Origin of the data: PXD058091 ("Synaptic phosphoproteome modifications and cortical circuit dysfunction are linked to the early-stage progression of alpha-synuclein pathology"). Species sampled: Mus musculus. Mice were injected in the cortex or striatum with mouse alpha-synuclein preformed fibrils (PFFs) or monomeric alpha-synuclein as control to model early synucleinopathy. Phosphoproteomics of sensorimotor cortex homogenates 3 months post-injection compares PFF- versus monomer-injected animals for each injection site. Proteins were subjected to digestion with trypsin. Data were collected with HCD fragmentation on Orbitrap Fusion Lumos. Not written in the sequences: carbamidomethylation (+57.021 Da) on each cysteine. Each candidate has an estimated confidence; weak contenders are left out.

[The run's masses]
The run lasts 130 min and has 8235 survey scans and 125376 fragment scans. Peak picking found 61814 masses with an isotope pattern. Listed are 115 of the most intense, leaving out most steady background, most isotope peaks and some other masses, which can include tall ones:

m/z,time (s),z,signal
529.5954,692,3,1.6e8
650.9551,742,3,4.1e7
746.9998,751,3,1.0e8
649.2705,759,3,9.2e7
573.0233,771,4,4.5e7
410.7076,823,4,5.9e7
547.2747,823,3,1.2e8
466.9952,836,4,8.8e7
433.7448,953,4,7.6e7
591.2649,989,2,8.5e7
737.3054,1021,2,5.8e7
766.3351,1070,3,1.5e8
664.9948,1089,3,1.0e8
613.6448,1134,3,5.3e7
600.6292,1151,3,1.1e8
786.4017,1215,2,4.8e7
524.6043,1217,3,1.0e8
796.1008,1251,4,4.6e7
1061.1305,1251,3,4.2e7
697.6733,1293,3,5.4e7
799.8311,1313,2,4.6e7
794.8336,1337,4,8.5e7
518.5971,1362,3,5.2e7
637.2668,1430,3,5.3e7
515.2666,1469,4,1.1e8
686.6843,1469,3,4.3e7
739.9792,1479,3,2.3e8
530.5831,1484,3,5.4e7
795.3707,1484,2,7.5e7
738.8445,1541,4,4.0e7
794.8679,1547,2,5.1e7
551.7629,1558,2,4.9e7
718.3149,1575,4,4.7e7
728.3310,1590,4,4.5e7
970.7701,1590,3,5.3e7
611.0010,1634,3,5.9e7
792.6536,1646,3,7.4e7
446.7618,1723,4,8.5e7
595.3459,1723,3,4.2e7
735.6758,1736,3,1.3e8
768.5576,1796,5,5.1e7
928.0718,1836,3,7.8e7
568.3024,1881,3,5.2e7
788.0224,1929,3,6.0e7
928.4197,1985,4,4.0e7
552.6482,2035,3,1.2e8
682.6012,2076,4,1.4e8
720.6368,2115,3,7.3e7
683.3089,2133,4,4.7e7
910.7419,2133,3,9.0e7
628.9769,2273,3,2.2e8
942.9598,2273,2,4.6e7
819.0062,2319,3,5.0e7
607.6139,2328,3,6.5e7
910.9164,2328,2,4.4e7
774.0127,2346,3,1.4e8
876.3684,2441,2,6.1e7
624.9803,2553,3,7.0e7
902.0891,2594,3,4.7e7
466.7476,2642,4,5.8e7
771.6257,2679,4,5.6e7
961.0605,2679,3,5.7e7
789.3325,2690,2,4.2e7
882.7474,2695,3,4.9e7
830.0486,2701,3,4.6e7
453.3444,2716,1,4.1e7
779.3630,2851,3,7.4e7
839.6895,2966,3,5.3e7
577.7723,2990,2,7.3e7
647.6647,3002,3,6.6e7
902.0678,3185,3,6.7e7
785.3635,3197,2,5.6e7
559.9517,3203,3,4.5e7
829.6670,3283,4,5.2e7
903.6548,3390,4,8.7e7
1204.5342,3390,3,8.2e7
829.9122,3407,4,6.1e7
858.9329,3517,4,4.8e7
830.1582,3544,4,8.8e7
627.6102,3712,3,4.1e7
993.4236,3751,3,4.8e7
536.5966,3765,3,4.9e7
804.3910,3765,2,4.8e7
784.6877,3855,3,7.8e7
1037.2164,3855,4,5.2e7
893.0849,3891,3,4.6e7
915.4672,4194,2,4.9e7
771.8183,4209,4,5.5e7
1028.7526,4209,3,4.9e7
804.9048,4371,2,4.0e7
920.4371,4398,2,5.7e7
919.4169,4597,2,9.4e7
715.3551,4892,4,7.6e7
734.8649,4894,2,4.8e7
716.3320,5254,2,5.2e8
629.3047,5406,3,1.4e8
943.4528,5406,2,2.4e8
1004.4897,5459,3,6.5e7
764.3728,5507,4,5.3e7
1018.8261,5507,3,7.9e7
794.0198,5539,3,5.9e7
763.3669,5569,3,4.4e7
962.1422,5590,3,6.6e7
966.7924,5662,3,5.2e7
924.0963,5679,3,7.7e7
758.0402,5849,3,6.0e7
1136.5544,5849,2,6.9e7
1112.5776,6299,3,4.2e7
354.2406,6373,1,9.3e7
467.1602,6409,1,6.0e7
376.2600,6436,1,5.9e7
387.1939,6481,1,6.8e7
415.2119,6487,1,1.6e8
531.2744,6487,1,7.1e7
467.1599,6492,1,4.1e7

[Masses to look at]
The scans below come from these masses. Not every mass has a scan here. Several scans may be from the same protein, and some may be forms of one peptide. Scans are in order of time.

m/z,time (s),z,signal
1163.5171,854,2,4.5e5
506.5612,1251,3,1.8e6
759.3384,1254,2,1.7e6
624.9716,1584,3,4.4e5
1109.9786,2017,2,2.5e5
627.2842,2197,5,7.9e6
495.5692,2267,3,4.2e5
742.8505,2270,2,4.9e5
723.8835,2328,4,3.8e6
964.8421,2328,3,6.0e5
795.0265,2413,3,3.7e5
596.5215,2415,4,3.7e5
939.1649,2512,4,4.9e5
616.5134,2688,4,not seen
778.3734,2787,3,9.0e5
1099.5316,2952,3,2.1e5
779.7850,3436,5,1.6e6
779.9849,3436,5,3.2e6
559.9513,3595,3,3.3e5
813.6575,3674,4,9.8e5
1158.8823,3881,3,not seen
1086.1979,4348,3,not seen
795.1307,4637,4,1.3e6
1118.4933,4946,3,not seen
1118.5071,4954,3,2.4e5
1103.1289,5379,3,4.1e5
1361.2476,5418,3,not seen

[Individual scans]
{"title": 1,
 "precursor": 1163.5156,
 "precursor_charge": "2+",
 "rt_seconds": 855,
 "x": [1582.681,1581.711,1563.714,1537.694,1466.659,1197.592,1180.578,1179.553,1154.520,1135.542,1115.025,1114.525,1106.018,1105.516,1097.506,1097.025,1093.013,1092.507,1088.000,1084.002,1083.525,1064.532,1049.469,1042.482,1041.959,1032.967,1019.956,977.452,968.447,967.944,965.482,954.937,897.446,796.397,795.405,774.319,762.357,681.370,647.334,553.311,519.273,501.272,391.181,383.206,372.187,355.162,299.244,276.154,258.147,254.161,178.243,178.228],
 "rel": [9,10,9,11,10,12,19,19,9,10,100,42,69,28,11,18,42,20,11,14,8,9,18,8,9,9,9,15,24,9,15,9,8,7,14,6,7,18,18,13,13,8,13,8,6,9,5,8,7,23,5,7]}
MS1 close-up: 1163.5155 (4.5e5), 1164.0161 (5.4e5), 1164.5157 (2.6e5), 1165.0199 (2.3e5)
Hits: {"RPEAVQNTS[Phospho]VDASEDQKDEK": 0.60, "RPEAVQNT[Phospho]SVDASEDQKDEK": 0.35}
Too few site-determining ions to place the modification firmly.
Protein: cGMP-dependent 3',5'-cyclic phosphodiesterase (Pde2a, Q922S4)
Annotated peaks for the first candidate: precursor-98^2 isotope (1115.025) | precursor-98^2 (1114.525) | b2 (254.161) | b11-98 (1179.553) | y9 (1049.469) | b6 (681.370) | y5 (647.334) | b9-98 (965.482) | b7 (795.405) | y4 (519.273) | b5 (553.311) | y3 (391.181) | b15-98 (1581.711) | b14-98 (1466.659) | b10-98 (1064.532) | precursor-18^2 (1154.520) | y2 (276.154) | b3 (383.206) | y4-18 (501.272) | y6 (762.357) | y2-18 (258.147) | b14-17^2 (774.319) | internal DQK (372.187)

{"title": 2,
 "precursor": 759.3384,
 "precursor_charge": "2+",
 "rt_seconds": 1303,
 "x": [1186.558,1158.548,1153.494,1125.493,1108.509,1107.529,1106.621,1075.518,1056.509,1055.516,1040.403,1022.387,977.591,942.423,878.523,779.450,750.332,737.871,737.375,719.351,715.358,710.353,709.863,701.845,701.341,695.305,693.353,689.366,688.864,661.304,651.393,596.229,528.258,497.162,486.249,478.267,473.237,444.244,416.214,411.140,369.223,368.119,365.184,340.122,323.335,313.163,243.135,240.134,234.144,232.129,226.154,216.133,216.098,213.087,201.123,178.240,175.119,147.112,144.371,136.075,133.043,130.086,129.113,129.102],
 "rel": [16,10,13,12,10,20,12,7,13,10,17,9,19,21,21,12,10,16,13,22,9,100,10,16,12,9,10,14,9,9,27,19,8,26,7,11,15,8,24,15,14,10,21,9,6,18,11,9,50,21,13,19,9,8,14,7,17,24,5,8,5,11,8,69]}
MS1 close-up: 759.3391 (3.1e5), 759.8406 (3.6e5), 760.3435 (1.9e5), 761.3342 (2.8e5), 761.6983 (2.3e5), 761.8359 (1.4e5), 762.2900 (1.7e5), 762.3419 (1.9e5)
Hits: {"SRS[Phospho]PSTESQLMSK": 0.95, "S[Phospho]RSPSTESQLMSK": 0.05}
Too few site-determining ions to place the modification firmly.
Protein: Beta-adducin (Add2, Q9QYB8)
Annotated peaks for the first candidate: precursor-98^2 (710.353) | y1-18 (129.102) | y2 (234.144) | y1 (147.112) | b9-98 (942.423) | y3 (365.184) | y10 (1107.529) | y2-18 (216.133) | b3-98 (313.163) | b9 (1040.403) | b11-98 (1186.558) | b3 (411.140) | b10 (1153.494) | a10 (1125.493) | y1-17 (130.086) | y4 (478.267) | y6 (693.353) | precursor-18^2 (750.332) | b10-98 (1055.516) | b9-18 (1022.387) | b6-17^2 (340.122) | internal SQ (216.098) | b10-98^2 (528.258) | Imm-R (129.113)

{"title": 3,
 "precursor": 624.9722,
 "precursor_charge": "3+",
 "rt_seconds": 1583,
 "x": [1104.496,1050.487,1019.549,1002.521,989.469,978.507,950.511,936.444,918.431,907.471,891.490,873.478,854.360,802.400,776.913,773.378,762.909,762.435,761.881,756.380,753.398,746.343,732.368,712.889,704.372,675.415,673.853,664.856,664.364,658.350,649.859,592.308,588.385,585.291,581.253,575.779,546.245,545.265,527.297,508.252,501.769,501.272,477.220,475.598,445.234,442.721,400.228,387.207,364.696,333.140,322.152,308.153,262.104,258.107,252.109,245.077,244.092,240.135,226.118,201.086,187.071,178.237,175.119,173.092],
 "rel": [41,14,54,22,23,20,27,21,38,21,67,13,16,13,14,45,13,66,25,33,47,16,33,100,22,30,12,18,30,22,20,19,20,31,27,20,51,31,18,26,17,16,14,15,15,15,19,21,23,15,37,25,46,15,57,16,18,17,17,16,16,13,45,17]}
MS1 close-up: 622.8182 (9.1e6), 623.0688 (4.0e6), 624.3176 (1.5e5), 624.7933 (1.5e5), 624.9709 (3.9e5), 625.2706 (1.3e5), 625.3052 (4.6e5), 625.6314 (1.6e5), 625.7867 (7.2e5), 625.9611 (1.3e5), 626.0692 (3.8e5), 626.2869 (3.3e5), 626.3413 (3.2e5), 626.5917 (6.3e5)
Hits: {"HNPQS[Phospho]PLQESSATLKR": 0.99}
Protein: Protein deacetylase HDAC6 (Hdac6, Q9Z2V5)
Annotated peaks: y8 (891.490) | b2 (252.109) | y9 (1019.549) | b5-98 (546.245) | y1 (175.119) | b6-98^2 (322.152) | b7-98 (756.380) | y6 (675.415) | y9-17 (1002.521) | y5 (588.385) | y12-98^2 (649.859) | precursor-98^3 (592.308) | y9-17^2 (501.769) | b7 (854.360) | y9-18^2 (501.272) | b8-98^2 (442.721) | b4 (477.220) | y14-18^2 (802.400) | y8-18 (873.478)
Likely interfering peptide: KQNDVFGEADQ, charge 2, m/z 625.79; its peaks: y2 (262.104) | y3 (333.140) | b6 (732.368) | b8 (918.431) | b9 (989.469) | b10 (1104.496)

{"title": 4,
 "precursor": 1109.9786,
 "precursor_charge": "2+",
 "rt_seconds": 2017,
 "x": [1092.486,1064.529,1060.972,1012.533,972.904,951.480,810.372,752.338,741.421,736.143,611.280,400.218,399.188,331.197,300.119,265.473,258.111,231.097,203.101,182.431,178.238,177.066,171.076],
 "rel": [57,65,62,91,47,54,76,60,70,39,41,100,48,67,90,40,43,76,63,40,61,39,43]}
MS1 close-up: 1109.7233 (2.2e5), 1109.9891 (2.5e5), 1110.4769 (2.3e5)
Hits: {"TESVTSGPLSPEGS[Phospho]PSKS[Phospho]PSK": 0.35, "TESVTSGPLS[Phospho]PEGSPSKS[Phospho]PSK": 0.10, "TES[Phospho]VTSGPLSPEGSPSKS[Phospho]PSK": 0.10}
Too few site-determining ions to place the modification firmly.
Protein: Beta-adducin (Add2, Q9QYB8), if the peptide is right
Annotated peaks for the first candidate: y4-98 (400.218) | b3-18 (300.119) | y7 (810.372) | b2 (231.097) | y3 (331.197) | a2 (203.101) | precursor-98^2 (1060.972) | b4-18 (399.188)

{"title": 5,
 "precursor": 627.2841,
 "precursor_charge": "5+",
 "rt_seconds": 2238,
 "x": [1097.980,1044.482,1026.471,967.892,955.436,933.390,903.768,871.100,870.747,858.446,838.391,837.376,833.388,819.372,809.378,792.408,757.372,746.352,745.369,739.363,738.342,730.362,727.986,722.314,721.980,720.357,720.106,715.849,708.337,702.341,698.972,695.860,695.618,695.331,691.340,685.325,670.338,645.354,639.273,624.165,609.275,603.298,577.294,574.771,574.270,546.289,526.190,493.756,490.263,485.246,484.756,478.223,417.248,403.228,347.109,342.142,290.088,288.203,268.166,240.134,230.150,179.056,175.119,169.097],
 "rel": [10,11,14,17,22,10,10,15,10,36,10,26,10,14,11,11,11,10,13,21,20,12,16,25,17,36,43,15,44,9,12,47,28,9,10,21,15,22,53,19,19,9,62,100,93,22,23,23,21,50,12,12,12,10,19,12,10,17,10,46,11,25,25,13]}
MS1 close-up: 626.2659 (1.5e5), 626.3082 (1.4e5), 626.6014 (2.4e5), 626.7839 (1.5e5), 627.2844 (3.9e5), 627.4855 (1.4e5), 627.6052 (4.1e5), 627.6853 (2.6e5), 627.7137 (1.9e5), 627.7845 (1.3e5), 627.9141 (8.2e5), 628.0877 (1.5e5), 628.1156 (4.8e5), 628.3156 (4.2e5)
Hits: {"KTPEGRAS[Phospho]PALGSGHHDGSGDSLEMSSLDR at M+1": 0.60, "KTPEGRASPALGSGHHDGSGDS[Phospho]LEMSSLDR at M+1": 0.10, "KTPEGRASPALGSGHHDGS[Phospho]GDSLEMSSLDR at M+1": 0.10}
Too few site-determining ions to place the modification firmly.
Protein: Mitochondrial import receptor subunit TOM70 (Tomm70, Q9CZW5), if the peptide is right
Annotated peaks for the first candidate: y5 (577.294) | y6 (708.337) | y7 (837.376) | y1 (175.119) | y4 (490.263) | b22^3 (727.986) | y7-18 (819.372) | b21^3 (698.972) | b2 (230.150) | y3 (403.228) | b14^2 (695.331)

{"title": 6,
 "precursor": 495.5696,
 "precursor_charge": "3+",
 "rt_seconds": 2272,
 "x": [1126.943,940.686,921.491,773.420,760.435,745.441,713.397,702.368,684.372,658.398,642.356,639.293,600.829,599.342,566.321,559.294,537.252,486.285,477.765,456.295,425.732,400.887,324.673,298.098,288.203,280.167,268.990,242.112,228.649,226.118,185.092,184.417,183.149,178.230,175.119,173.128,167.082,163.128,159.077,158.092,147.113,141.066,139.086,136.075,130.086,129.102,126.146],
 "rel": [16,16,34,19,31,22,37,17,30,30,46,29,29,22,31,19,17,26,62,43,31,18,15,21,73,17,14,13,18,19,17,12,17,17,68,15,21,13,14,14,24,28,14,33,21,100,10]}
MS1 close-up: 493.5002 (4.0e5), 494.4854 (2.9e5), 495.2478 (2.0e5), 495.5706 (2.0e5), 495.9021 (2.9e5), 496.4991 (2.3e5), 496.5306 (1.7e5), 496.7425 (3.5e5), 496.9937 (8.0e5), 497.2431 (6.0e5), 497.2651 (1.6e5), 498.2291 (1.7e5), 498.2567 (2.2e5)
Hits: {"GES[Phospho]PLAHAGEPALR": 0.99}
Protein: Serine-rich coiled-coil domain-containing protein 1 (Ccser1, Q8C0C4)
Annotated peaks: y2 (288.203) | y1 (175.119) | y6 (642.356) | y4 (456.295) | y7 (713.397) | y9 (921.491) | y11^2 (566.321) | y8^2 (425.732) | y12-98^2 (600.829) | y4^2 (228.649) | y1-17 (158.092) | a2 (159.077)

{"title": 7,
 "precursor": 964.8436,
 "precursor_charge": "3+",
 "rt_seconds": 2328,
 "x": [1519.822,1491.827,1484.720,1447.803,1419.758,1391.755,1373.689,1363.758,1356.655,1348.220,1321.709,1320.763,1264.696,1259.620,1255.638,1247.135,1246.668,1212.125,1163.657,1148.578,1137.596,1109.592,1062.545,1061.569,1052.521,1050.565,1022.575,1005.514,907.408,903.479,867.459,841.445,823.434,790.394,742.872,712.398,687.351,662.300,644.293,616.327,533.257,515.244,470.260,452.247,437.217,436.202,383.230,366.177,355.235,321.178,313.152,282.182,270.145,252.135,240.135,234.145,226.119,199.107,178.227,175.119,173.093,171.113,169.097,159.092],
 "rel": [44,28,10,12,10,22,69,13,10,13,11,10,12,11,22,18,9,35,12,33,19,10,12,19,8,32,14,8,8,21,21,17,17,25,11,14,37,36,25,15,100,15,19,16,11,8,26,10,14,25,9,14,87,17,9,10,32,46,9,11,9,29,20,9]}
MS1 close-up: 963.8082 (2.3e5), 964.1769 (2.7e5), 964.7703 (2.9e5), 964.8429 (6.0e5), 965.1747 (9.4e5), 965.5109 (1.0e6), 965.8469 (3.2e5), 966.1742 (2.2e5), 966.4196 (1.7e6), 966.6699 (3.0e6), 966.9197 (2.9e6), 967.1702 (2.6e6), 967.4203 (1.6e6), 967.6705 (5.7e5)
Hits: {"TPALSPQRPLTTQQPQSGTLKEPDSSK": 0.99}
Protein: Synapsin-2 (Syn2, Q64332)
Annotated peaks: y5 (533.257) | b3 (270.145) | y13 (1373.689) | b2 (199.107) | b14 (1519.822) | y13^2 (687.351) | y6 (662.300) | y22^2 (1212.125) | y11 (1148.578) | internal PQ (226.119) | a2 (171.113) | a14 (1491.827) | b4 (383.230) | y3 (321.178) | y7 (790.394) | y6-18 (644.293) | y23^2 (1255.638) | b13 (1391.755) | y8 (903.479) | internal PA (169.097) | b5 (470.260) | y23-17^2 (1247.135) | b3-18 (252.135) | y8^2 (452.247) | y5-18 (515.244) | internal PAL (282.182) | a4 (355.235) | y14-17^2 (742.872) | y12-17 (1259.620) | y2 (234.145) | y13-17 (1356.655) | y14-17 (1484.720) | b12-17 (1246.668) | internal SPQ (313.152) | y4 (436.202)

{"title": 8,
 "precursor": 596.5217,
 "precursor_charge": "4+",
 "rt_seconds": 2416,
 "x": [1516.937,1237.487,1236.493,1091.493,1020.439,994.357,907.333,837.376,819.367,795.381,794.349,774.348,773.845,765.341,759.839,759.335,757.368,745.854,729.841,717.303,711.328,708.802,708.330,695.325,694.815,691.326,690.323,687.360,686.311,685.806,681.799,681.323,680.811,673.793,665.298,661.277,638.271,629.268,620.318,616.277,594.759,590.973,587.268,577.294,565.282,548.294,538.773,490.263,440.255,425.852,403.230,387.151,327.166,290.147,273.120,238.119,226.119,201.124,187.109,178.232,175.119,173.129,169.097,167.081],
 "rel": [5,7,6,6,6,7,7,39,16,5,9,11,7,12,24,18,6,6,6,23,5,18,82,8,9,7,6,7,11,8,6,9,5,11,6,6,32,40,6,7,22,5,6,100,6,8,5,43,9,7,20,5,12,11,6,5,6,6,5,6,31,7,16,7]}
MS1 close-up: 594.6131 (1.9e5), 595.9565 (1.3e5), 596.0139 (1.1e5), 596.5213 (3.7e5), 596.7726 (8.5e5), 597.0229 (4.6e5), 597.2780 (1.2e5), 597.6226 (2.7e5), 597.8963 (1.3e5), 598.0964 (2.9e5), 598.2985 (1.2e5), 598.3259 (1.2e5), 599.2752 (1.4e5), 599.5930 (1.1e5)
Hits: {"ASPALGSGHHDGSGDSLEMSSLDR": 0.99}
Protein: Mitochondrial import receptor subunit TOM70 (Tomm70, Q9CZW5)
Annotated peaks: y5 (577.294) | y6 (708.330) | y4 (490.263) | y7 (837.376) | y1 (175.119) | b16^2 (717.303) | y3 (403.230) | internal PA (169.097) | y7-18 (819.367) | b4 (327.166) | y2 (290.147) | b15^2 (673.793) | y20^3 (686.311) | b17^2 isotope (774.348) | b5 (440.255) | y15-18^2 (794.349) | b14^2 (616.277) | internal SL-28 (173.129) | b17^2 (773.845) | y2-17 (273.120) | y20-17^2 (1020.439) | y6-18 (690.323) | internal SL (201.124) | b3-18 (238.119)

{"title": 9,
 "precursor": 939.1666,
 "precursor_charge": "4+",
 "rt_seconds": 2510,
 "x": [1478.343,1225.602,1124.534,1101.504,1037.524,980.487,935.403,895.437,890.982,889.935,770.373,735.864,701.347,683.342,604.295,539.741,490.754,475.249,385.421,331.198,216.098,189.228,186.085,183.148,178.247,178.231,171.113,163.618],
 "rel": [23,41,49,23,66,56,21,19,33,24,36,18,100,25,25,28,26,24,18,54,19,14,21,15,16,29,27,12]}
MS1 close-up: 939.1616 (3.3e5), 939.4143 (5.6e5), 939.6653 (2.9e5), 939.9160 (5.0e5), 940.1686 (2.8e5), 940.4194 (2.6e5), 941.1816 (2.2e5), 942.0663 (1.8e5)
Hits: {"GLGQM[Oxidation]TTNADTDGDSYKDKTESVTSGPLS[Phospho]PEGSPSK": 0.90}
Protein: Beta-adducin (Add2, Q9QYB8)
Annotated peaks: y7 (701.347) | y11-98 (1037.524) | y3 (331.198) | y13-98 (1225.602) | y8-98 (770.373) | y10^2 (539.741) | b2 (171.113) | y10-98^2 (490.754) | y7-18 (683.342) | y6 (604.295) | y5 (475.249) | internal GQ (186.085) | internal TN (216.098)

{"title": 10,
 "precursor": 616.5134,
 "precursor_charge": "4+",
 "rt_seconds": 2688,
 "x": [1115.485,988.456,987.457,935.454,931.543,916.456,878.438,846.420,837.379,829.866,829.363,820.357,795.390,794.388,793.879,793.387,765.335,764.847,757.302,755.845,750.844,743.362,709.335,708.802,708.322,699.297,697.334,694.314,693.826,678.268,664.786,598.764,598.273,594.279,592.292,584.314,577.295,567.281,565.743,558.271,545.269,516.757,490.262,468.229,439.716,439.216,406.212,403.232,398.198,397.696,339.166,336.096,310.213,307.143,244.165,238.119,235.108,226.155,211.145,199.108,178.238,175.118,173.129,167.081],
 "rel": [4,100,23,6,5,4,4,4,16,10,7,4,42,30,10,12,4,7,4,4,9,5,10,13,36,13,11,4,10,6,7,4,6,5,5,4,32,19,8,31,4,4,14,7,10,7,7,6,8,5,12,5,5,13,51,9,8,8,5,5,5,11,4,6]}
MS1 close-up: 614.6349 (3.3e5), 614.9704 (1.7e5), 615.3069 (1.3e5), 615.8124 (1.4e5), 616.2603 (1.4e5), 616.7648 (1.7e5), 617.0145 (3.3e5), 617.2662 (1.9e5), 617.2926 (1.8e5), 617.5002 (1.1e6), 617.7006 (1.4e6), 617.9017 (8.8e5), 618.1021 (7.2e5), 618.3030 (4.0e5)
Against scan 8, the neutral mass is about 79.97 Da heavier. Shared peaks include that scan's y1, y3, y4, y5, y6 and y7. Moved by the same mass, divided by the ion's charge: that scan's b16^2 to 757.302.
Hits: {"AS[Phospho]PALGSGHHDGSGDSLEMSSLDR": 0.75, "ASPALGSGHHDGS[Phospho]GDSLEMSSLDR": 0.10, "ASPALGS[Phospho]GHHDGSGDSLEMSSLDR": 0.05}
Too few site-determining ions to place the modification firmly.
Protein: Mitochondrial import receptor subunit TOM70 (Tomm70, Q9CZW5)
Annotated peaks for the first candidate: y6 (708.322) | y5 (577.295) | y7 (837.379) | y4 (490.262) | y1 (175.118) | b18-98^2 isotope (829.866) | b3-98 (238.119) | b18-98^2 (829.363) | b17-98^2 (764.847) | b15-98^2 (664.786) | y3 (403.232) | b3 (336.096) | y7-17 (820.357) | b16^2 (757.302)

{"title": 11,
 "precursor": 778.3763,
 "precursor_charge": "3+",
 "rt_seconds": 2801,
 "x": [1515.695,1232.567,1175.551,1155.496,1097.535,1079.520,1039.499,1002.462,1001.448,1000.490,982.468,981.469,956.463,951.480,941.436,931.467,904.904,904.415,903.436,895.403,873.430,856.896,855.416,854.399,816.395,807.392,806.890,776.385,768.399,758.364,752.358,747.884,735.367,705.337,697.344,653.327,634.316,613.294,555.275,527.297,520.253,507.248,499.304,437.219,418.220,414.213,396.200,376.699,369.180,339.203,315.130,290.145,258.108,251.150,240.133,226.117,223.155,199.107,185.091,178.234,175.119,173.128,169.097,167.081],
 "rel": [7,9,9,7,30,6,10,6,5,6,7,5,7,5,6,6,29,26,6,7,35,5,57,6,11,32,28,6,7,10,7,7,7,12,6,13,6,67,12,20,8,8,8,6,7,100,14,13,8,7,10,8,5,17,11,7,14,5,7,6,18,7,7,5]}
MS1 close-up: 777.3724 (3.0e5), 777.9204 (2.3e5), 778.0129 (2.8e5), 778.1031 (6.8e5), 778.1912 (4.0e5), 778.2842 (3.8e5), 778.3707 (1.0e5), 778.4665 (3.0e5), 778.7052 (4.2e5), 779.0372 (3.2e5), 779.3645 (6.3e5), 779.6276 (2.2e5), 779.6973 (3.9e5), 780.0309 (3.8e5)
Hits: unidentified

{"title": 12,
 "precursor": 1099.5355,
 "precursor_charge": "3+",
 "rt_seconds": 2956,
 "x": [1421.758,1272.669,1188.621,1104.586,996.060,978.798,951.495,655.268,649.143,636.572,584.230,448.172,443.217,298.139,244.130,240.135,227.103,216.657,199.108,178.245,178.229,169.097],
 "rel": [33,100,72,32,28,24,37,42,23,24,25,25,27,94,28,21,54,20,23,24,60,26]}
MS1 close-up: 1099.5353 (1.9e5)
Hits: none found

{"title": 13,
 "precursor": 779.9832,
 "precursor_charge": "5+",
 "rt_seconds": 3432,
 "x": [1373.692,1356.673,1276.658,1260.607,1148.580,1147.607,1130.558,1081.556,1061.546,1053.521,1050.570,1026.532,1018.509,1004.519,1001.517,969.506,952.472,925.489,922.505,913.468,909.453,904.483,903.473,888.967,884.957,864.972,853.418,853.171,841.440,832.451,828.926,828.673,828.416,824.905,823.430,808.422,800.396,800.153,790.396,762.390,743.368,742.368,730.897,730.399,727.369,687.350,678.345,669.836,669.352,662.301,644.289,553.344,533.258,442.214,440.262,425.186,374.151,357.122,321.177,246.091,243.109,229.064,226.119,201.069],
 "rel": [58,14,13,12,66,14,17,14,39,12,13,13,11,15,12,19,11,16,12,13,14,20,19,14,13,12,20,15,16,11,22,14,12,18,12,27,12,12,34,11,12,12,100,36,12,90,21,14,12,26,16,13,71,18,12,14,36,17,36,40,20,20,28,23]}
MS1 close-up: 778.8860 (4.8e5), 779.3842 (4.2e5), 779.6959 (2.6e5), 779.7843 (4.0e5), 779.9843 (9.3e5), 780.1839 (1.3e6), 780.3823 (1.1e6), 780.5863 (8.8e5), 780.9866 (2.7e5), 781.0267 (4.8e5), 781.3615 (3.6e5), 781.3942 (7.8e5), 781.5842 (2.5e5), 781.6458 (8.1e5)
Hits: {"MNQLLS[Phospho]RTPALS[Phospho]PQRPLTTQQPQSGTLKEPDSSK at M+1": 0.45, "MNQLLS[Phospho]RT[Phospho]PALSPQRPLTTQQPQSGTLKEPDSSK at M+1": 0.30}
Too few site-determining ions to place the modification firmly.
Protein: Synapsin-2 (Syn2, Q64332), if the peptide is right
Annotated peaks for the first candidate: y13^2 (687.350) | y5 (533.258) | y11 (1148.580) | y13 (1373.692) | b2 (246.091) | y10 (1061.546) | b3 (374.151) | y3 (321.177) | y7 (790.396) | internal PQ (226.119) | y22^3 (808.422) | y6 (662.301) | y13-18^2 (678.345) | b2-17 (229.064) | y8 isotope (904.483) | internal NQ (243.109) | y8 (903.473) | y11-18 (1130.558) | b3-17 (357.122) | y6-18 (644.289) | y9 (1004.519) | y13-17 (1356.673) | internal PLTTQQ (669.352) | b14-98^2 (800.396) | y14-18^2 (742.368)

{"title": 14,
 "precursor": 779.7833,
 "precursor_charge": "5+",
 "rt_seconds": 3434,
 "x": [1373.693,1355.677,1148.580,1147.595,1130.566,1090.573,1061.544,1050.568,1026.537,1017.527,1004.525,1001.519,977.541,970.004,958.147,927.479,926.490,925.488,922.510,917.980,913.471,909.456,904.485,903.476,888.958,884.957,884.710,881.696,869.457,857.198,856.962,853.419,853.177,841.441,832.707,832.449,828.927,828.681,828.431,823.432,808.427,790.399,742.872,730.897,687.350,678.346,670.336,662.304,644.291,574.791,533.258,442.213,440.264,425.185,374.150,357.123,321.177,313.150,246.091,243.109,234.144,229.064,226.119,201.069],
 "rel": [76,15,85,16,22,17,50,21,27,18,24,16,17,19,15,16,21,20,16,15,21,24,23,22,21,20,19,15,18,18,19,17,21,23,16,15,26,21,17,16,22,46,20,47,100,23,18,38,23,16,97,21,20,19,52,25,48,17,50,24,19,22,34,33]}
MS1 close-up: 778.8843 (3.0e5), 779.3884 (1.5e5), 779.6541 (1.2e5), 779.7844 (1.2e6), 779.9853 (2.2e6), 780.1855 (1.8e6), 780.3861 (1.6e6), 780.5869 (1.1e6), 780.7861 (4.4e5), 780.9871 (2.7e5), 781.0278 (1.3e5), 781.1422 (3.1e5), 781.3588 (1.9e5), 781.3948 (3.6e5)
Against scan 7, this peptide measures about 1002.37 Da heavier. Recurring here: scan 7's y3, y5, y6, y7, y8, y11, y13 and y13^2.
Hits: {"MNQLLS[Phospho]RTPALS[Phospho]PQRPLTTQQPQSGTLKEPDSSK": 0.60, "MNQLLS[Phospho]RTPALSPQRPLT[Phospho]TQQPQSGTLKEPDSSK": 0.10, "MNQLLS[Phospho]RTPALSPQRPLTT[Phospho]QQPQSGTLKEPDSSK": 0.10}
Too few site-determining ions to place the modification firmly.
Protein: Synapsin-2 (Syn2, Q64332), if the peptide is right
Annotated peaks for the first candidate: y13^2 (687.350) | y5 (533.258) | y11 (1148.580) | y13 (1373.693) | b3 (374.150) | b2 (246.091) | y10 (1061.544) | y3 (321.177) | y7 (790.399) | y6 (662.304) | internal PQ (226.119) | b3-17 (357.123) | internal NQ (243.109) | y9 (1004.525) | y6-18 (644.291) | y8 isotope (904.485) | y13-18^2 (678.346) | b2-17 (229.064) | y22^3 (808.427) | y8 (903.476) | y11-18 (1130.566) | b8-98 (926.490) | y14-17^2 (742.872) | y2 (234.144) | y20-18^2 (1090.573) | internal PQS (313.150) | y11^2 (574.791) | y13-18 (1355.677)

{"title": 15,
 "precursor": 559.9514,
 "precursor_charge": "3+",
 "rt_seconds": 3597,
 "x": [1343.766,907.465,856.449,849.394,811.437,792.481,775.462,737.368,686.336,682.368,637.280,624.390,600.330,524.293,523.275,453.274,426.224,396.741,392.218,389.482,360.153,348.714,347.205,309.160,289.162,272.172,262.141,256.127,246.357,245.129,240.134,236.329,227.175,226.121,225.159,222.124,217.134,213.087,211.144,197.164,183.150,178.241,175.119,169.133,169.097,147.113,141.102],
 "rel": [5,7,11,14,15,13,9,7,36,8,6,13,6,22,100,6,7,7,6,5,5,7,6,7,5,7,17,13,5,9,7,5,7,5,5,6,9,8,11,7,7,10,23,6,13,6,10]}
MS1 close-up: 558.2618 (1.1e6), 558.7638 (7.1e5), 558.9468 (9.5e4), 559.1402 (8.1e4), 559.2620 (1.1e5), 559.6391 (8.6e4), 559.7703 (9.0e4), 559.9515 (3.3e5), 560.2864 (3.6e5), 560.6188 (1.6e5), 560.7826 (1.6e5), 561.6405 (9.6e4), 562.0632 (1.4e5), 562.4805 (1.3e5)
Hits: {"FPLIEQTYYPNHR": 0.99}
Protein: Synapsin-2 (Syn2, Q64332)
Annotated peaks: y4 (523.275) | y5 (686.336) | y1 (175.119) | y4^2 (262.141) | b7-18 (811.437) | y6 (849.394) | internal PL (211.144) | a2 (217.134) | b2 (245.129) | y3 (426.224) | internal PL-28 (183.150) | internal LI (227.175) | b5 (600.330)

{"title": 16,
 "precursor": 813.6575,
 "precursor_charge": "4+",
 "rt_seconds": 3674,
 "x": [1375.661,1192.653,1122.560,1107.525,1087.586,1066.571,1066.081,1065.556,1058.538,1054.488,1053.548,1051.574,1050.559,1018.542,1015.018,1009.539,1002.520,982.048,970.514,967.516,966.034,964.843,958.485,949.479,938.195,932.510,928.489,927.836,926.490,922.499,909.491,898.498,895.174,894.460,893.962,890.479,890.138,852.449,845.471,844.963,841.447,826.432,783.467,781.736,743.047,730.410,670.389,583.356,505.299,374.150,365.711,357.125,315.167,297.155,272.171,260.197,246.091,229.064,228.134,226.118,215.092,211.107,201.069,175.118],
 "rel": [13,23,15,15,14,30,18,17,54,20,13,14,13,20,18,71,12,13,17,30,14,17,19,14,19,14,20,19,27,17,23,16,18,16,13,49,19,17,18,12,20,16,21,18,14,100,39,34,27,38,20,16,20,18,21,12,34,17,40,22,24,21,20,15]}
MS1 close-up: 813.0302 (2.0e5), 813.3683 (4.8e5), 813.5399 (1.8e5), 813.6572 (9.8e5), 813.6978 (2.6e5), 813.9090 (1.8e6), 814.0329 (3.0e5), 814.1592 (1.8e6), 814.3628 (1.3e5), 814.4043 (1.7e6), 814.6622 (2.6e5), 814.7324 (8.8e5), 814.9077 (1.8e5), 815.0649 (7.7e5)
Hits: {"MNQLLSRT[Phospho]PALS[Phospho]PQRPLTTQQPQSGTLK": 0.50, "MNQLLS[Phospho]RTPALS[Phospho]PQRPLTTQQPQSGTLK": 0.35}
Too few site-determining ions to place the modification firmly.
Protein: Synapsin-2 (Syn2, Q64332)
Annotated peaks for the first candidate: y7 (730.410) | b3 (374.150) | b2 (246.091) | y5 (505.299) | b8-98 (926.490) | y8-17 (841.447) | y7^2 (365.711) | b2-17 (229.064) | b7-17 (826.432) | b3-17 (357.125) | y2 (260.197)

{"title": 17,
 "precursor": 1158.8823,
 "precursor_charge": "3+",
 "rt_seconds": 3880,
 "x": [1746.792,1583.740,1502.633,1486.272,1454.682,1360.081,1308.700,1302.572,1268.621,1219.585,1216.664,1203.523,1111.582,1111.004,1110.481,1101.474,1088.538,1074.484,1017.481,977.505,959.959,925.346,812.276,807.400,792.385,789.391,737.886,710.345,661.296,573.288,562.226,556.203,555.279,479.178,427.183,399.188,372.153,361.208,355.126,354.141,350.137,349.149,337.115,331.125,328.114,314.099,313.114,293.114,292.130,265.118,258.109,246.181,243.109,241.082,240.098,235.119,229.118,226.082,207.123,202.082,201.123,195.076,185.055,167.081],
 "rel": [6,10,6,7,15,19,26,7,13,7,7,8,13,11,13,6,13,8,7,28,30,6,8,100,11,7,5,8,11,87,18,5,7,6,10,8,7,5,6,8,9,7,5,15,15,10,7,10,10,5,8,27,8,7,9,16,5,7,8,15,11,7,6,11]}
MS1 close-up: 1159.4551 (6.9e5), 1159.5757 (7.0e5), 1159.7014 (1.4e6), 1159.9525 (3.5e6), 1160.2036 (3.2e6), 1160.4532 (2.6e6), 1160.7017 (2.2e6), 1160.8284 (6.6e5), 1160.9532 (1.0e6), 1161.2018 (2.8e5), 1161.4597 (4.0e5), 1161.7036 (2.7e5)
Hits: {"HLTKKDPQGLGVTS[Phospho]DAIADACQALVGPTAHS[Phospho]R": 0.10, "HLT[Phospho]KKDPQGLGVTSDAIADACQALVGPTAHS[Phospho]R": 0.10, "HLTKKDPQGLGVT[Phospho]SDAIADACQALVGPTAHS[Phospho]R": 0.05}
Too few site-determining ions to place the modification firmly.
Protein: HECT domain E3 ubiquitin protein ligase 4 (Hectd4, E9Q2E4), if the peptide is right
Annotated peaks for the first candidate: b28-17^2 (1454.682) | y10 (1088.538) | y9 (1017.481) | y3 (479.178) | y16 (1746.792)

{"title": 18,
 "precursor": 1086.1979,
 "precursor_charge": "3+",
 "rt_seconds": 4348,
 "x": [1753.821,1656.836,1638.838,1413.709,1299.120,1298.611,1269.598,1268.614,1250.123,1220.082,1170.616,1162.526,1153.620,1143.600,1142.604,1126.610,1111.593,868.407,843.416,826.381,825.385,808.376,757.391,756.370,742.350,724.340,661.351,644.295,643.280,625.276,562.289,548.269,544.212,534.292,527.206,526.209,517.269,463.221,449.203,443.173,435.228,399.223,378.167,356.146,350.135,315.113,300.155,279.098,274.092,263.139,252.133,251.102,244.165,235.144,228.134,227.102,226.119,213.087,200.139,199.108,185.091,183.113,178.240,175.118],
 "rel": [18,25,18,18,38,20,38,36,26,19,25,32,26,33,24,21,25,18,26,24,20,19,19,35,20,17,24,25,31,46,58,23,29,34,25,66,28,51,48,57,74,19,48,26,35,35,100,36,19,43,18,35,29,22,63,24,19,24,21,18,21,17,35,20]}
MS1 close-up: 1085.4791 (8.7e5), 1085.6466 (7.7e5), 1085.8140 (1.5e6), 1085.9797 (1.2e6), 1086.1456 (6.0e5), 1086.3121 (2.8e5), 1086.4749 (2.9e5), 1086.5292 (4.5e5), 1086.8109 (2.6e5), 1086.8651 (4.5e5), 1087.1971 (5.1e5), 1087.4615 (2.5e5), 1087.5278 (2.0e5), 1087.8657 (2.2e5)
Hits: {"LADYVVPGCQTVLSPTASEPDTTLTKTS[Phospho]PK": 0.35, "LADYVVPGCQTVLSPTASEPDTTLT[Phospho]KTSPK": 0.10, "LADYVVPGCQTVLSPTASEPDTT[Phospho]LTKTSPK": 0.05, "LADYVVPGCQTVLSPTASEPDTTLTKT[Phospho]SPK": 0.05}
Too few site-determining ions to place the modification firmly.
Protein: HECT domain E3 ubiquitin protein ligase 4 (Hectd4, E9Q2E4), if the peptide is right
Annotated peaks for the first candidate: b3 (300.155) | b5 (562.289) | b4 (463.221) | y24^2 isotope (1299.120) | y11 (1268.614) | a5 (534.292) | y2 (244.165) | b6 (661.351) | y24^2 (1298.611) | y16-18^2 (868.407) | y16 (1753.821)

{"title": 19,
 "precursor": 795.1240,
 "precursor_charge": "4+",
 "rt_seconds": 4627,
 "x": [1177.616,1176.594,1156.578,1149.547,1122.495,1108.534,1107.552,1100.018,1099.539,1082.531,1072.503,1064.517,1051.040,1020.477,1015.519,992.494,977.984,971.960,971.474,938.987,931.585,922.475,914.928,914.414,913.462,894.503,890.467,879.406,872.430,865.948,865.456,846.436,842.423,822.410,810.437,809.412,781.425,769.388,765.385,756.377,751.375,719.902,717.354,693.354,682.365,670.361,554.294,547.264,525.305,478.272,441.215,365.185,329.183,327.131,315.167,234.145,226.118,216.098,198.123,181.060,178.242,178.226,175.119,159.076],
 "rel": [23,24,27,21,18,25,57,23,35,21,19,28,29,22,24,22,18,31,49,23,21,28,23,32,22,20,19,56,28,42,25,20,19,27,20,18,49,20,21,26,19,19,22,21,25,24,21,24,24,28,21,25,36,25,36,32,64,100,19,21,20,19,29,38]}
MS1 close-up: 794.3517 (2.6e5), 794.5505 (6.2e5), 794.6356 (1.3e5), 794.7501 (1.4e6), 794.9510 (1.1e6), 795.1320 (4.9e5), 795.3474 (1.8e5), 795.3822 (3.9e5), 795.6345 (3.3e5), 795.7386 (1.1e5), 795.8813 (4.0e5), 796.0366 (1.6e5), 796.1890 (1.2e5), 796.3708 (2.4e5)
Hits: {"SAGPQSQLLASVIAEKS[Phospho]RS[Phospho]PSTESQLMSK": 0.35, "SAGPQSQLLASVIAEKSRS[Phospho]PS[Phospho]TESQLMSK": 0.15, "SAGPQSQLLAS[Phospho]VIAEKSRS[Phospho]PSTESQLMSK": 0.10, "SAGPQSQLLASVIAEKSRS[Phospho]PST[Phospho]ESQLMSK": 0.10}
Too few site-determining ions to place the modification firmly.
Protein: Beta-adducin (Add2, Q9QYB8), if the peptide is right
Annotated peaks for the first candidate: b3 (216.098) | internal AGP (226.118) | y10 (1107.552) | b2 (159.076) | internal SQL (329.183) | y20-98^2 (1099.539) | y2 (234.145) | y16-98^2 (914.414) | y4 (478.272) | y7 (822.410) | b9-17 (865.456) | y3 (365.185) | y18-98^2 (1020.477) | b5 (441.215) | y6 (693.354) | internal PQSQL (554.294) | b8 (769.388) | b8-18 (751.375)

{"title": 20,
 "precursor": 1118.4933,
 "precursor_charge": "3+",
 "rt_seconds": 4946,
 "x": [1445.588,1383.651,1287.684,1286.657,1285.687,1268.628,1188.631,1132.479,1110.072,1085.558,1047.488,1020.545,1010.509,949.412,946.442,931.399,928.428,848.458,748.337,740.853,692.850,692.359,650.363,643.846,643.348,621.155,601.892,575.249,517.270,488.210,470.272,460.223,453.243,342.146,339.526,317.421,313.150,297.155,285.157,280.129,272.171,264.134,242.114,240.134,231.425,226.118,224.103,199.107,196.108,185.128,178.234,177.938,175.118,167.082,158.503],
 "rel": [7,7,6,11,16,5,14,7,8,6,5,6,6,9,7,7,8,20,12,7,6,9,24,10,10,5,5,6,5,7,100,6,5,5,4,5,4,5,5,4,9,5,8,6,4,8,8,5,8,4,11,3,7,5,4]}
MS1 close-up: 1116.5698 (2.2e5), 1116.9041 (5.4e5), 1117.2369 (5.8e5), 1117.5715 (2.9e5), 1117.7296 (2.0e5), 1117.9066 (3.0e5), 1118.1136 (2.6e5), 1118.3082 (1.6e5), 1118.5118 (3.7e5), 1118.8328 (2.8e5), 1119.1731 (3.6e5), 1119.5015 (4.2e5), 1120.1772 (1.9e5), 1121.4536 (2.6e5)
Hits: {"SPGAFDMSGVGGSLAESVGS[Phospho]PPPAATPTPT[Phospho]PPTR": 0.50, "SPGAFDMSGVGGS[Phospho]LAESVGSPPPAATPTPT[Phospho]PPTR": 0.15, "SPGAFDMSGVGGSLAES[Phospho]VGSPPPAATPTPT[Phospho]PPTR": 0.15, "SPGAFDMS[Phospho]GVGGSLAESVGSPPPAATPTPT[Phospho]PPTR": 0.05}
Too few site-determining ions to place the modification firmly.
Protein: Epsin-1 (Epn1, Q80VP1)
Annotated peaks for the first candidate: y4 (470.272) | y6-98 (650.363) | y8-98 (848.458) | y13-98 (1285.687) | y12-98 (1188.631) | y6 (748.337) | y13-98^2 isotope (643.846) | y13-98^2 (643.348) | b10 (949.412) | y8-18 (928.428) | b3-18 (224.103) | b3 (242.114) | internal PGA (226.118) | b10-18 (931.399) | b13-18 (1132.479) | y1 (175.118) | y14^2 (740.853) | y8 (946.442) | y13 (1383.651) | b6 (575.249) | b5 (460.223) | y10-98 (1020.545) | internal PAA (240.134) | y9 (1047.488) | y12-18 (1268.628) | b2-18 (167.082) | internal TP (199.107) | y4-17 (453.243) | a4 (285.157) | b4 (313.150) | internal LA (185.128)

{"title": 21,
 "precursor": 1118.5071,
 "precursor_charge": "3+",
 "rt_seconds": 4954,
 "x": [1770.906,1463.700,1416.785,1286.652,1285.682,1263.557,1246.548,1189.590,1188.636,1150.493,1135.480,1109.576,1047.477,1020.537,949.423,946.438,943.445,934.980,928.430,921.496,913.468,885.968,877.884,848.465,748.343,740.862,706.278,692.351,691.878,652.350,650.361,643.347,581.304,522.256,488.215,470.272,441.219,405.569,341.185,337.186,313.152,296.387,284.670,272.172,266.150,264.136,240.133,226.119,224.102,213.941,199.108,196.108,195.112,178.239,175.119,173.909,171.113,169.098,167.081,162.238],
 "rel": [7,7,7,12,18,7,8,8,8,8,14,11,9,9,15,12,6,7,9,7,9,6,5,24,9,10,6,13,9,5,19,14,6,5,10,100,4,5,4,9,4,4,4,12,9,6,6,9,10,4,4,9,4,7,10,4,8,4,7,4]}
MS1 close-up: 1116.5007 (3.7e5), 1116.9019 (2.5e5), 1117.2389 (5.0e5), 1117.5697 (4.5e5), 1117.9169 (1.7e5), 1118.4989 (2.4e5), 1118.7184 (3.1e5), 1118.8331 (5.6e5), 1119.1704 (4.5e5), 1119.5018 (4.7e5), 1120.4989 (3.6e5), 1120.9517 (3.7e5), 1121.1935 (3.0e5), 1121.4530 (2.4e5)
Hits: {"SPGAFDMSGVGGSLAESVGS[Phospho]PPPAATPTPT[Phospho]PPTR": 0.65, "SPGAFDMSGVGGSLAES[Phospho]VGSPPPAATPTPT[Phospho]PPTR": 0.20}
Too few site-determining ions to place the modification firmly.
Protein: Epsin-1 (Epn1, Q80VP1)
Annotated peaks for the first candidate: y4 (470.272) | y8-98 (848.465) | y6-98 (650.361) | y13-98 (1285.682) | b10 (949.423) | y13-98^2 (643.347) | y8 (946.438) | y14^2 (740.862) | b3-18 (224.102) | internal PGAFD (488.215) | y1 (175.119) | y10-98 (1020.537) | y9 (1047.477) | y14-98^2 (691.878) | internal PPA (266.150) | internal PGA (226.119) | y6 (748.343) | y8-18 (928.430) | internal PPAA (337.186) | internal TP-28 (171.113) | y12-98 (1188.636) | b13 (1150.493) | y14-17 (1463.700) | b2-18 (167.081) | b14 (1263.557) | b7 (706.278) | internal PAA (240.133) | b4 (313.152) | internal PP (195.112) | internal PA (169.098) | internal TP (199.108)

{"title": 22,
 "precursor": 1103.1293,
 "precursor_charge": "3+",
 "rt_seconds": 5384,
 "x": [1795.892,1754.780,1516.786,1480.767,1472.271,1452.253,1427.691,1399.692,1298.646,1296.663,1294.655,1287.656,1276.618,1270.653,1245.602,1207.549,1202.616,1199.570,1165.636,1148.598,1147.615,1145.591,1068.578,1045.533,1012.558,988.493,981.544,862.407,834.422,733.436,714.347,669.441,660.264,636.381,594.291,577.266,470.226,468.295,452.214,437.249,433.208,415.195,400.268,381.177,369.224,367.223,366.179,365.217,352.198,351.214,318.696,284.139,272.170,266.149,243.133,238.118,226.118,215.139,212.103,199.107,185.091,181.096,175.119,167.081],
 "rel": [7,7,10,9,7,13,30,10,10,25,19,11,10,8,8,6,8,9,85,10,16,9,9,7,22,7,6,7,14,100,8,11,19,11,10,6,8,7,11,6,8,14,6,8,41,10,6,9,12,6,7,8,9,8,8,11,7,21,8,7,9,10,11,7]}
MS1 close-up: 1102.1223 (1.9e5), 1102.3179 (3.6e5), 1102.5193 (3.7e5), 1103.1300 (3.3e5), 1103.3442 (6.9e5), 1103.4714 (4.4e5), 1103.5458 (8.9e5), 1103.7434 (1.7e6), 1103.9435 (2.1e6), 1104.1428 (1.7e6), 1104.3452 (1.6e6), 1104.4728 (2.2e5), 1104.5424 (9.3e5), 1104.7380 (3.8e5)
Hits: {"SMSSSPWMPQDGFDPSDY[Phospho]AEPMDAVVKPR": 0.25, "SMSSSPWMPQDGFDPS[Phospho]DYAEPMDAVVKPR": 0.10, "S[Phospho]MSSSPWMPQDGFDPSDYAEPMDAVVKPR": 0.10, "SMSSS[Phospho]PWMPQDGFDPSDYAEPMDAVVKPR": 0.05}
Too few site-determining ions to place the modification firmly.
Protein: Rho GTPase-activating protein 35 (Arhgap35, Q91YM2), if the peptide is right
Annotated peaks for the first candidate: y9 (1012.558) | y1 (175.119) | y6 (669.441) | y2 (272.170) | y15 (1754.780) | y3 (400.268)

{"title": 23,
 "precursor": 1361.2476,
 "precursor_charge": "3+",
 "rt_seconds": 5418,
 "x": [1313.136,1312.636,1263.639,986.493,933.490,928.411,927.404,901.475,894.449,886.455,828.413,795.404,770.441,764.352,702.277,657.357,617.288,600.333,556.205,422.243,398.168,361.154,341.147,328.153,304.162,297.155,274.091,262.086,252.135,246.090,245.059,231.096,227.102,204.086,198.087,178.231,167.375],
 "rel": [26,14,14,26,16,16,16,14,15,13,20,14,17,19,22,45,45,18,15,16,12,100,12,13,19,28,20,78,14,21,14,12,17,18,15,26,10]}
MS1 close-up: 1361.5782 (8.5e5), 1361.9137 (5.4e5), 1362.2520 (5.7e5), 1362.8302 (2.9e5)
Hits: {"M[Oxidation]NVPETMNEVLDMS[Phospho]DDEGEDAITGDTDKYLGPQDLK": 0.20, "M[Oxidation]NVPETMNEVLDMSDDEGEDAITGDT[Phospho]DKYLGPQDLK": 0.15, "M[Oxidation]NVPETMNEVLDMSDDEGEDAIT[Phospho]GDTDKYLGPQDLK": 0.15, "M[Oxidation]NVPET[Phospho]MNEVLDMSDDEGEDAITGDTDKYLGPQDLK": 0.10}
Too few site-determining ions to place the modification firmly.
Protein: Ankyrin 3, epithelial (Ank3, S4R2S8), if the peptide is right
Annotated peaks for the first candidate: b3 (361.154) | b2 (262.086) | y6 (657.357) | b3-64 (297.155) | internal PETMNE (702.277) | y5 (600.333) | y7 (770.441) | b2-64 (198.087) | b2-17 (245.059) | internal PET (328.153) | internal GPQD (398.168) | internal PQD (341.147)

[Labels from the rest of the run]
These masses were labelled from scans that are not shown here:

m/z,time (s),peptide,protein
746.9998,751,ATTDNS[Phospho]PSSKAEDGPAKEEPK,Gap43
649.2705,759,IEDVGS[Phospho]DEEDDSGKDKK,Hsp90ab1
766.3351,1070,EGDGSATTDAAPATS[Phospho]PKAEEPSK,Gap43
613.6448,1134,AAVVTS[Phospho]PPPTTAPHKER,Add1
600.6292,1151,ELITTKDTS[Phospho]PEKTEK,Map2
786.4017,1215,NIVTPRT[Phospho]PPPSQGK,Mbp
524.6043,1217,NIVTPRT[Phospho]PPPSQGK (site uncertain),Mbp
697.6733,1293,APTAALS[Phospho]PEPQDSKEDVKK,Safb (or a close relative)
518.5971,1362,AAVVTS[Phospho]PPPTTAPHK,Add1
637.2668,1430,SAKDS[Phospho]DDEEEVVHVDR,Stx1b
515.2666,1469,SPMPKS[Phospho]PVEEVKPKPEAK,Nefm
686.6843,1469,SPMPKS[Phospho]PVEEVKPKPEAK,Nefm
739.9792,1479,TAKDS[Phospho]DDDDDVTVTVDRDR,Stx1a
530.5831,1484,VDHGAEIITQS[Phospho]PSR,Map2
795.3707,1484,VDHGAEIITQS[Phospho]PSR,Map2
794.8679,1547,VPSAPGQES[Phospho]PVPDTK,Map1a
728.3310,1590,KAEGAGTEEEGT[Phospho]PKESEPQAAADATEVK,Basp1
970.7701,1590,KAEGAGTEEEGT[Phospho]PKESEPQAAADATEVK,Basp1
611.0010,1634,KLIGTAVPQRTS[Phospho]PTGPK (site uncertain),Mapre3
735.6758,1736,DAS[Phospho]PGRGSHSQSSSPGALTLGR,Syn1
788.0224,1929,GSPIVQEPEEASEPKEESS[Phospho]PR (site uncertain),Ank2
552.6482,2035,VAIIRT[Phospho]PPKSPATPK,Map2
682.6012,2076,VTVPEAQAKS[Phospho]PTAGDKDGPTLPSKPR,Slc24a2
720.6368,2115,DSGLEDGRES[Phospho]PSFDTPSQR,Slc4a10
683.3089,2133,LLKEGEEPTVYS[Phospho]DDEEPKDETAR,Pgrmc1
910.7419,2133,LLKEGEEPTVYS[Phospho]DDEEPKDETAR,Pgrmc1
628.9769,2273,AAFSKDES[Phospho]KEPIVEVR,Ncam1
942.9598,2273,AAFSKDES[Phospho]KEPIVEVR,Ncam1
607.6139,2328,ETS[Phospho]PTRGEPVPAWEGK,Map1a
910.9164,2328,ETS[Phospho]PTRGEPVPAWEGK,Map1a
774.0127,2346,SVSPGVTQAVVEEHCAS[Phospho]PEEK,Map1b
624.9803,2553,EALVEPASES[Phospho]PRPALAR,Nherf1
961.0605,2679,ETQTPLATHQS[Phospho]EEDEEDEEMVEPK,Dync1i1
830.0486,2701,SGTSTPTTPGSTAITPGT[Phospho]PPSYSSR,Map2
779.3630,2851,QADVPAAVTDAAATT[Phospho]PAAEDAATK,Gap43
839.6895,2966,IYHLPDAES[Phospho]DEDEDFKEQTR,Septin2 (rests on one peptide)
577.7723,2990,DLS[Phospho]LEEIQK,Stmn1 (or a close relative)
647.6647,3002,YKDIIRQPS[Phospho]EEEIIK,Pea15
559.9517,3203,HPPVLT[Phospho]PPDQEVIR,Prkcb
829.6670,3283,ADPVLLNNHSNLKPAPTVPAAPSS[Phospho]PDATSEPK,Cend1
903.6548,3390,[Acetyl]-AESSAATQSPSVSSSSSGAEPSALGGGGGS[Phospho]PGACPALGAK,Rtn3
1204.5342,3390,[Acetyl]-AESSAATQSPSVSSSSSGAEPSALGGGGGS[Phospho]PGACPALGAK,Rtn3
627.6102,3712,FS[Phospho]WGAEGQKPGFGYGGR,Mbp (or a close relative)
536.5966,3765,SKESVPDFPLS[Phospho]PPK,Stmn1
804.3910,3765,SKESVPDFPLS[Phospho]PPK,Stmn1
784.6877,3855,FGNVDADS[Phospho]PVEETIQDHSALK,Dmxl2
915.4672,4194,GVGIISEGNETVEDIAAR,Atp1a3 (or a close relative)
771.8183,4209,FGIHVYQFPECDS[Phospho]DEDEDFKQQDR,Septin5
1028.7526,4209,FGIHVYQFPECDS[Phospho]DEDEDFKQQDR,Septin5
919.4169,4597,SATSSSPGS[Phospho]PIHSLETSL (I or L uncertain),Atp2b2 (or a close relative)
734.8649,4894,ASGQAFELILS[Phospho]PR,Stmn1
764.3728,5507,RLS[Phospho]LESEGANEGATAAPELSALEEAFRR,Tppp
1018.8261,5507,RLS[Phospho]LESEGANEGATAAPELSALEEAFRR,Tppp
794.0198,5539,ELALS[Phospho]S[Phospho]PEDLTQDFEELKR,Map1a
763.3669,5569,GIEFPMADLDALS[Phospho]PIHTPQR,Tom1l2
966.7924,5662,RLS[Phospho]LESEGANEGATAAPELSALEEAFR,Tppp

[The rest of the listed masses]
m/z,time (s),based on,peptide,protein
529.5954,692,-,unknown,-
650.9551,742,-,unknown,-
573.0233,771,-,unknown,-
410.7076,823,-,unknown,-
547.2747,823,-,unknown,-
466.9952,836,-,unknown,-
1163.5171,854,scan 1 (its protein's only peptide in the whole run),RPEAVQNTS[Phospho]VDASEDQKDEK (site uncertain),Pde2a (rests on one peptide)
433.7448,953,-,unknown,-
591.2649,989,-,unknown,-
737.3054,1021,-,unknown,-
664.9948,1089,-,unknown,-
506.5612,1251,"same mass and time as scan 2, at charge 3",SRS[Phospho]PSTESQLMSK (site uncertain),Add2
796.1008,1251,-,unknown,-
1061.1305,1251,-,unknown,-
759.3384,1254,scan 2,SRS[Phospho]PSTESQLMSK (site uncertain),Add2
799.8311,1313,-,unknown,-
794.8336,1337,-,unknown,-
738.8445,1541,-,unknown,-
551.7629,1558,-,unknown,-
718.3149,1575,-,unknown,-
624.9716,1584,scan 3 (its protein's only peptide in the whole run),HNPQS[Phospho]PLQESSATLKR,Hdac6 (rests on one peptide)
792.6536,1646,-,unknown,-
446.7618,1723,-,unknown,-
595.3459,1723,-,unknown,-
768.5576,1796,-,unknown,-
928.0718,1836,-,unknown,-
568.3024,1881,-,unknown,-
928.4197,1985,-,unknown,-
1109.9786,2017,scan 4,TESVTSGPLSPEGS[Phospho]PSKS[Phospho]PSK (only a guess),"Add2, if the peptide is right"
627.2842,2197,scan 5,KTPEGRAS[Phospho]PALGSGHHDGSGDSLEMSSLDR at M+1 (uncertain),"Tomm70, if the peptide is right"
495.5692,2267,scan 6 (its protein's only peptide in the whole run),GES[Phospho]PLAHAGEPALR,Ccser1 (rests on one peptide)
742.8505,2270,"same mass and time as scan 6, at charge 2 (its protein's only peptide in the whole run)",GES[Phospho]PLAHAGEPALR,Ccser1 (rests on one peptide)
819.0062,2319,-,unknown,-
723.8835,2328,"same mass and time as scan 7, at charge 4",TPALSPQRPLTTQQPQSGTLKEPDSSK,Syn2
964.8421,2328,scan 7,TPALSPQRPLTTQQPQSGTLKEPDSSK,Syn2
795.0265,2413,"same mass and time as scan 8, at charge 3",ASPALGSGHHDGSGDSLEMSSLDR,Tomm70
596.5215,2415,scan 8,ASPALGSGHHDGSGDSLEMSSLDR,Tomm70
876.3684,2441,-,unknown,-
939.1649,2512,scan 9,GLGQM[Oxidation]TTNADTDGDSYKDKTESVTSGPLS[Phospho]PEGSPSK,Add2
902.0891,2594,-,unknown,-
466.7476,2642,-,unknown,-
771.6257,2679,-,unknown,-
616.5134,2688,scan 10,AS[Phospho]PALGSGHHDGSGDSLEMSSLDR (site uncertain),Tomm70
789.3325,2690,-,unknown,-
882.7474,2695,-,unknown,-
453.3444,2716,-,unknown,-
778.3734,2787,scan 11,unknown,-
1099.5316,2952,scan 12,unknown,-
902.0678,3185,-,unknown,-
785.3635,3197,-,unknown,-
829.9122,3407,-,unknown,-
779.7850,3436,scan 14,MNQLLS[Phospho]RTPALS[Phospho]PQRPLTTQQPQSGTLKEPDSSK (uncertain),"Syn2, if the peptide is right"
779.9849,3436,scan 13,MNQLLS[Phospho]RTPALS[Phospho]PQRPLTTQQPQSGTLKEPDSSK at M+1 (only a guess),"Syn2, if the peptide is right"
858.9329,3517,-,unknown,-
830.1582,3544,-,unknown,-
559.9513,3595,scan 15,FPLIEQTYYPNHR,Syn2
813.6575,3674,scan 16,MNQLLSRT[Phospho]PALS[Phospho]PQRPLTTQQPQSGTLK (site uncertain),Syn2
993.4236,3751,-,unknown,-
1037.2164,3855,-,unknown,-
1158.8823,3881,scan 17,HLTKKDPQGLGVTS[Phospho]DAIADACQALVGPTAHS[Phospho]R (only a guess),"Hectd4, if the peptide is right"
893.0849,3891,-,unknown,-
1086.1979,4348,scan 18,LADYVVPGCQTVLSPTASEPDTTLTKTS[Phospho]PK (only a guess),"Hectd4, if the peptide is right"
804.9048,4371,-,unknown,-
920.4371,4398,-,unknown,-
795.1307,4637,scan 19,SAGPQSQLLASVIAEKS[Phospho]RS[Phospho]PSTESQLMSK (only a guess),"Add2, if the peptide is right"
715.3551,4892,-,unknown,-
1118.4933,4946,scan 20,SPGAFDMSGVGGSLAESVGS[Phospho]PPPAATPTPT[Phospho]PPTR (site uncertain),Epn1
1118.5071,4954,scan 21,SPGAFDMSGVGGSLAESVGS[Phospho]PPPAATPTPT[Phospho]PPTR (site uncertain),Epn1
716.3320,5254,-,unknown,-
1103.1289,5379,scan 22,SMSSSPWMPQDGFDPSDY[Phospho]AEPMDAVVKPR (only a guess),"Arhgap35, if the peptide is right"
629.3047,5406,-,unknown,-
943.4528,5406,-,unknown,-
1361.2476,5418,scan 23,M[Oxidation]NVPETMNEVLDMS[Phospho]DDEGEDAITGDTDKYLGPQDLK (only a guess),"Ank3, if the peptide is right"
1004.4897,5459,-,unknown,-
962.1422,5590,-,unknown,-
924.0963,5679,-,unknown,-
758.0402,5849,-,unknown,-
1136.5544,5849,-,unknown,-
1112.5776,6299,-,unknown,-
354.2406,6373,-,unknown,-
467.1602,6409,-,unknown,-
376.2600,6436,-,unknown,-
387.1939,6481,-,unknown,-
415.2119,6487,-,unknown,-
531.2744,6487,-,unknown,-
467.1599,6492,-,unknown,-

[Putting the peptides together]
- Scans 2 and 9: 2 peptides of Beta-adducin (Add2, Q9QYB8). These scans cover residues 528-540 and 664-699 of its 725 residues. Scans 4 and 19 may belong here too.
- Scans 7, 15 and 16: 3 peptides of Synapsin-2 (Syn2, Q64332). These scans cover residues 245-257 and 415-448 of its 586 residues. Scans 13 and 14 may belong here too.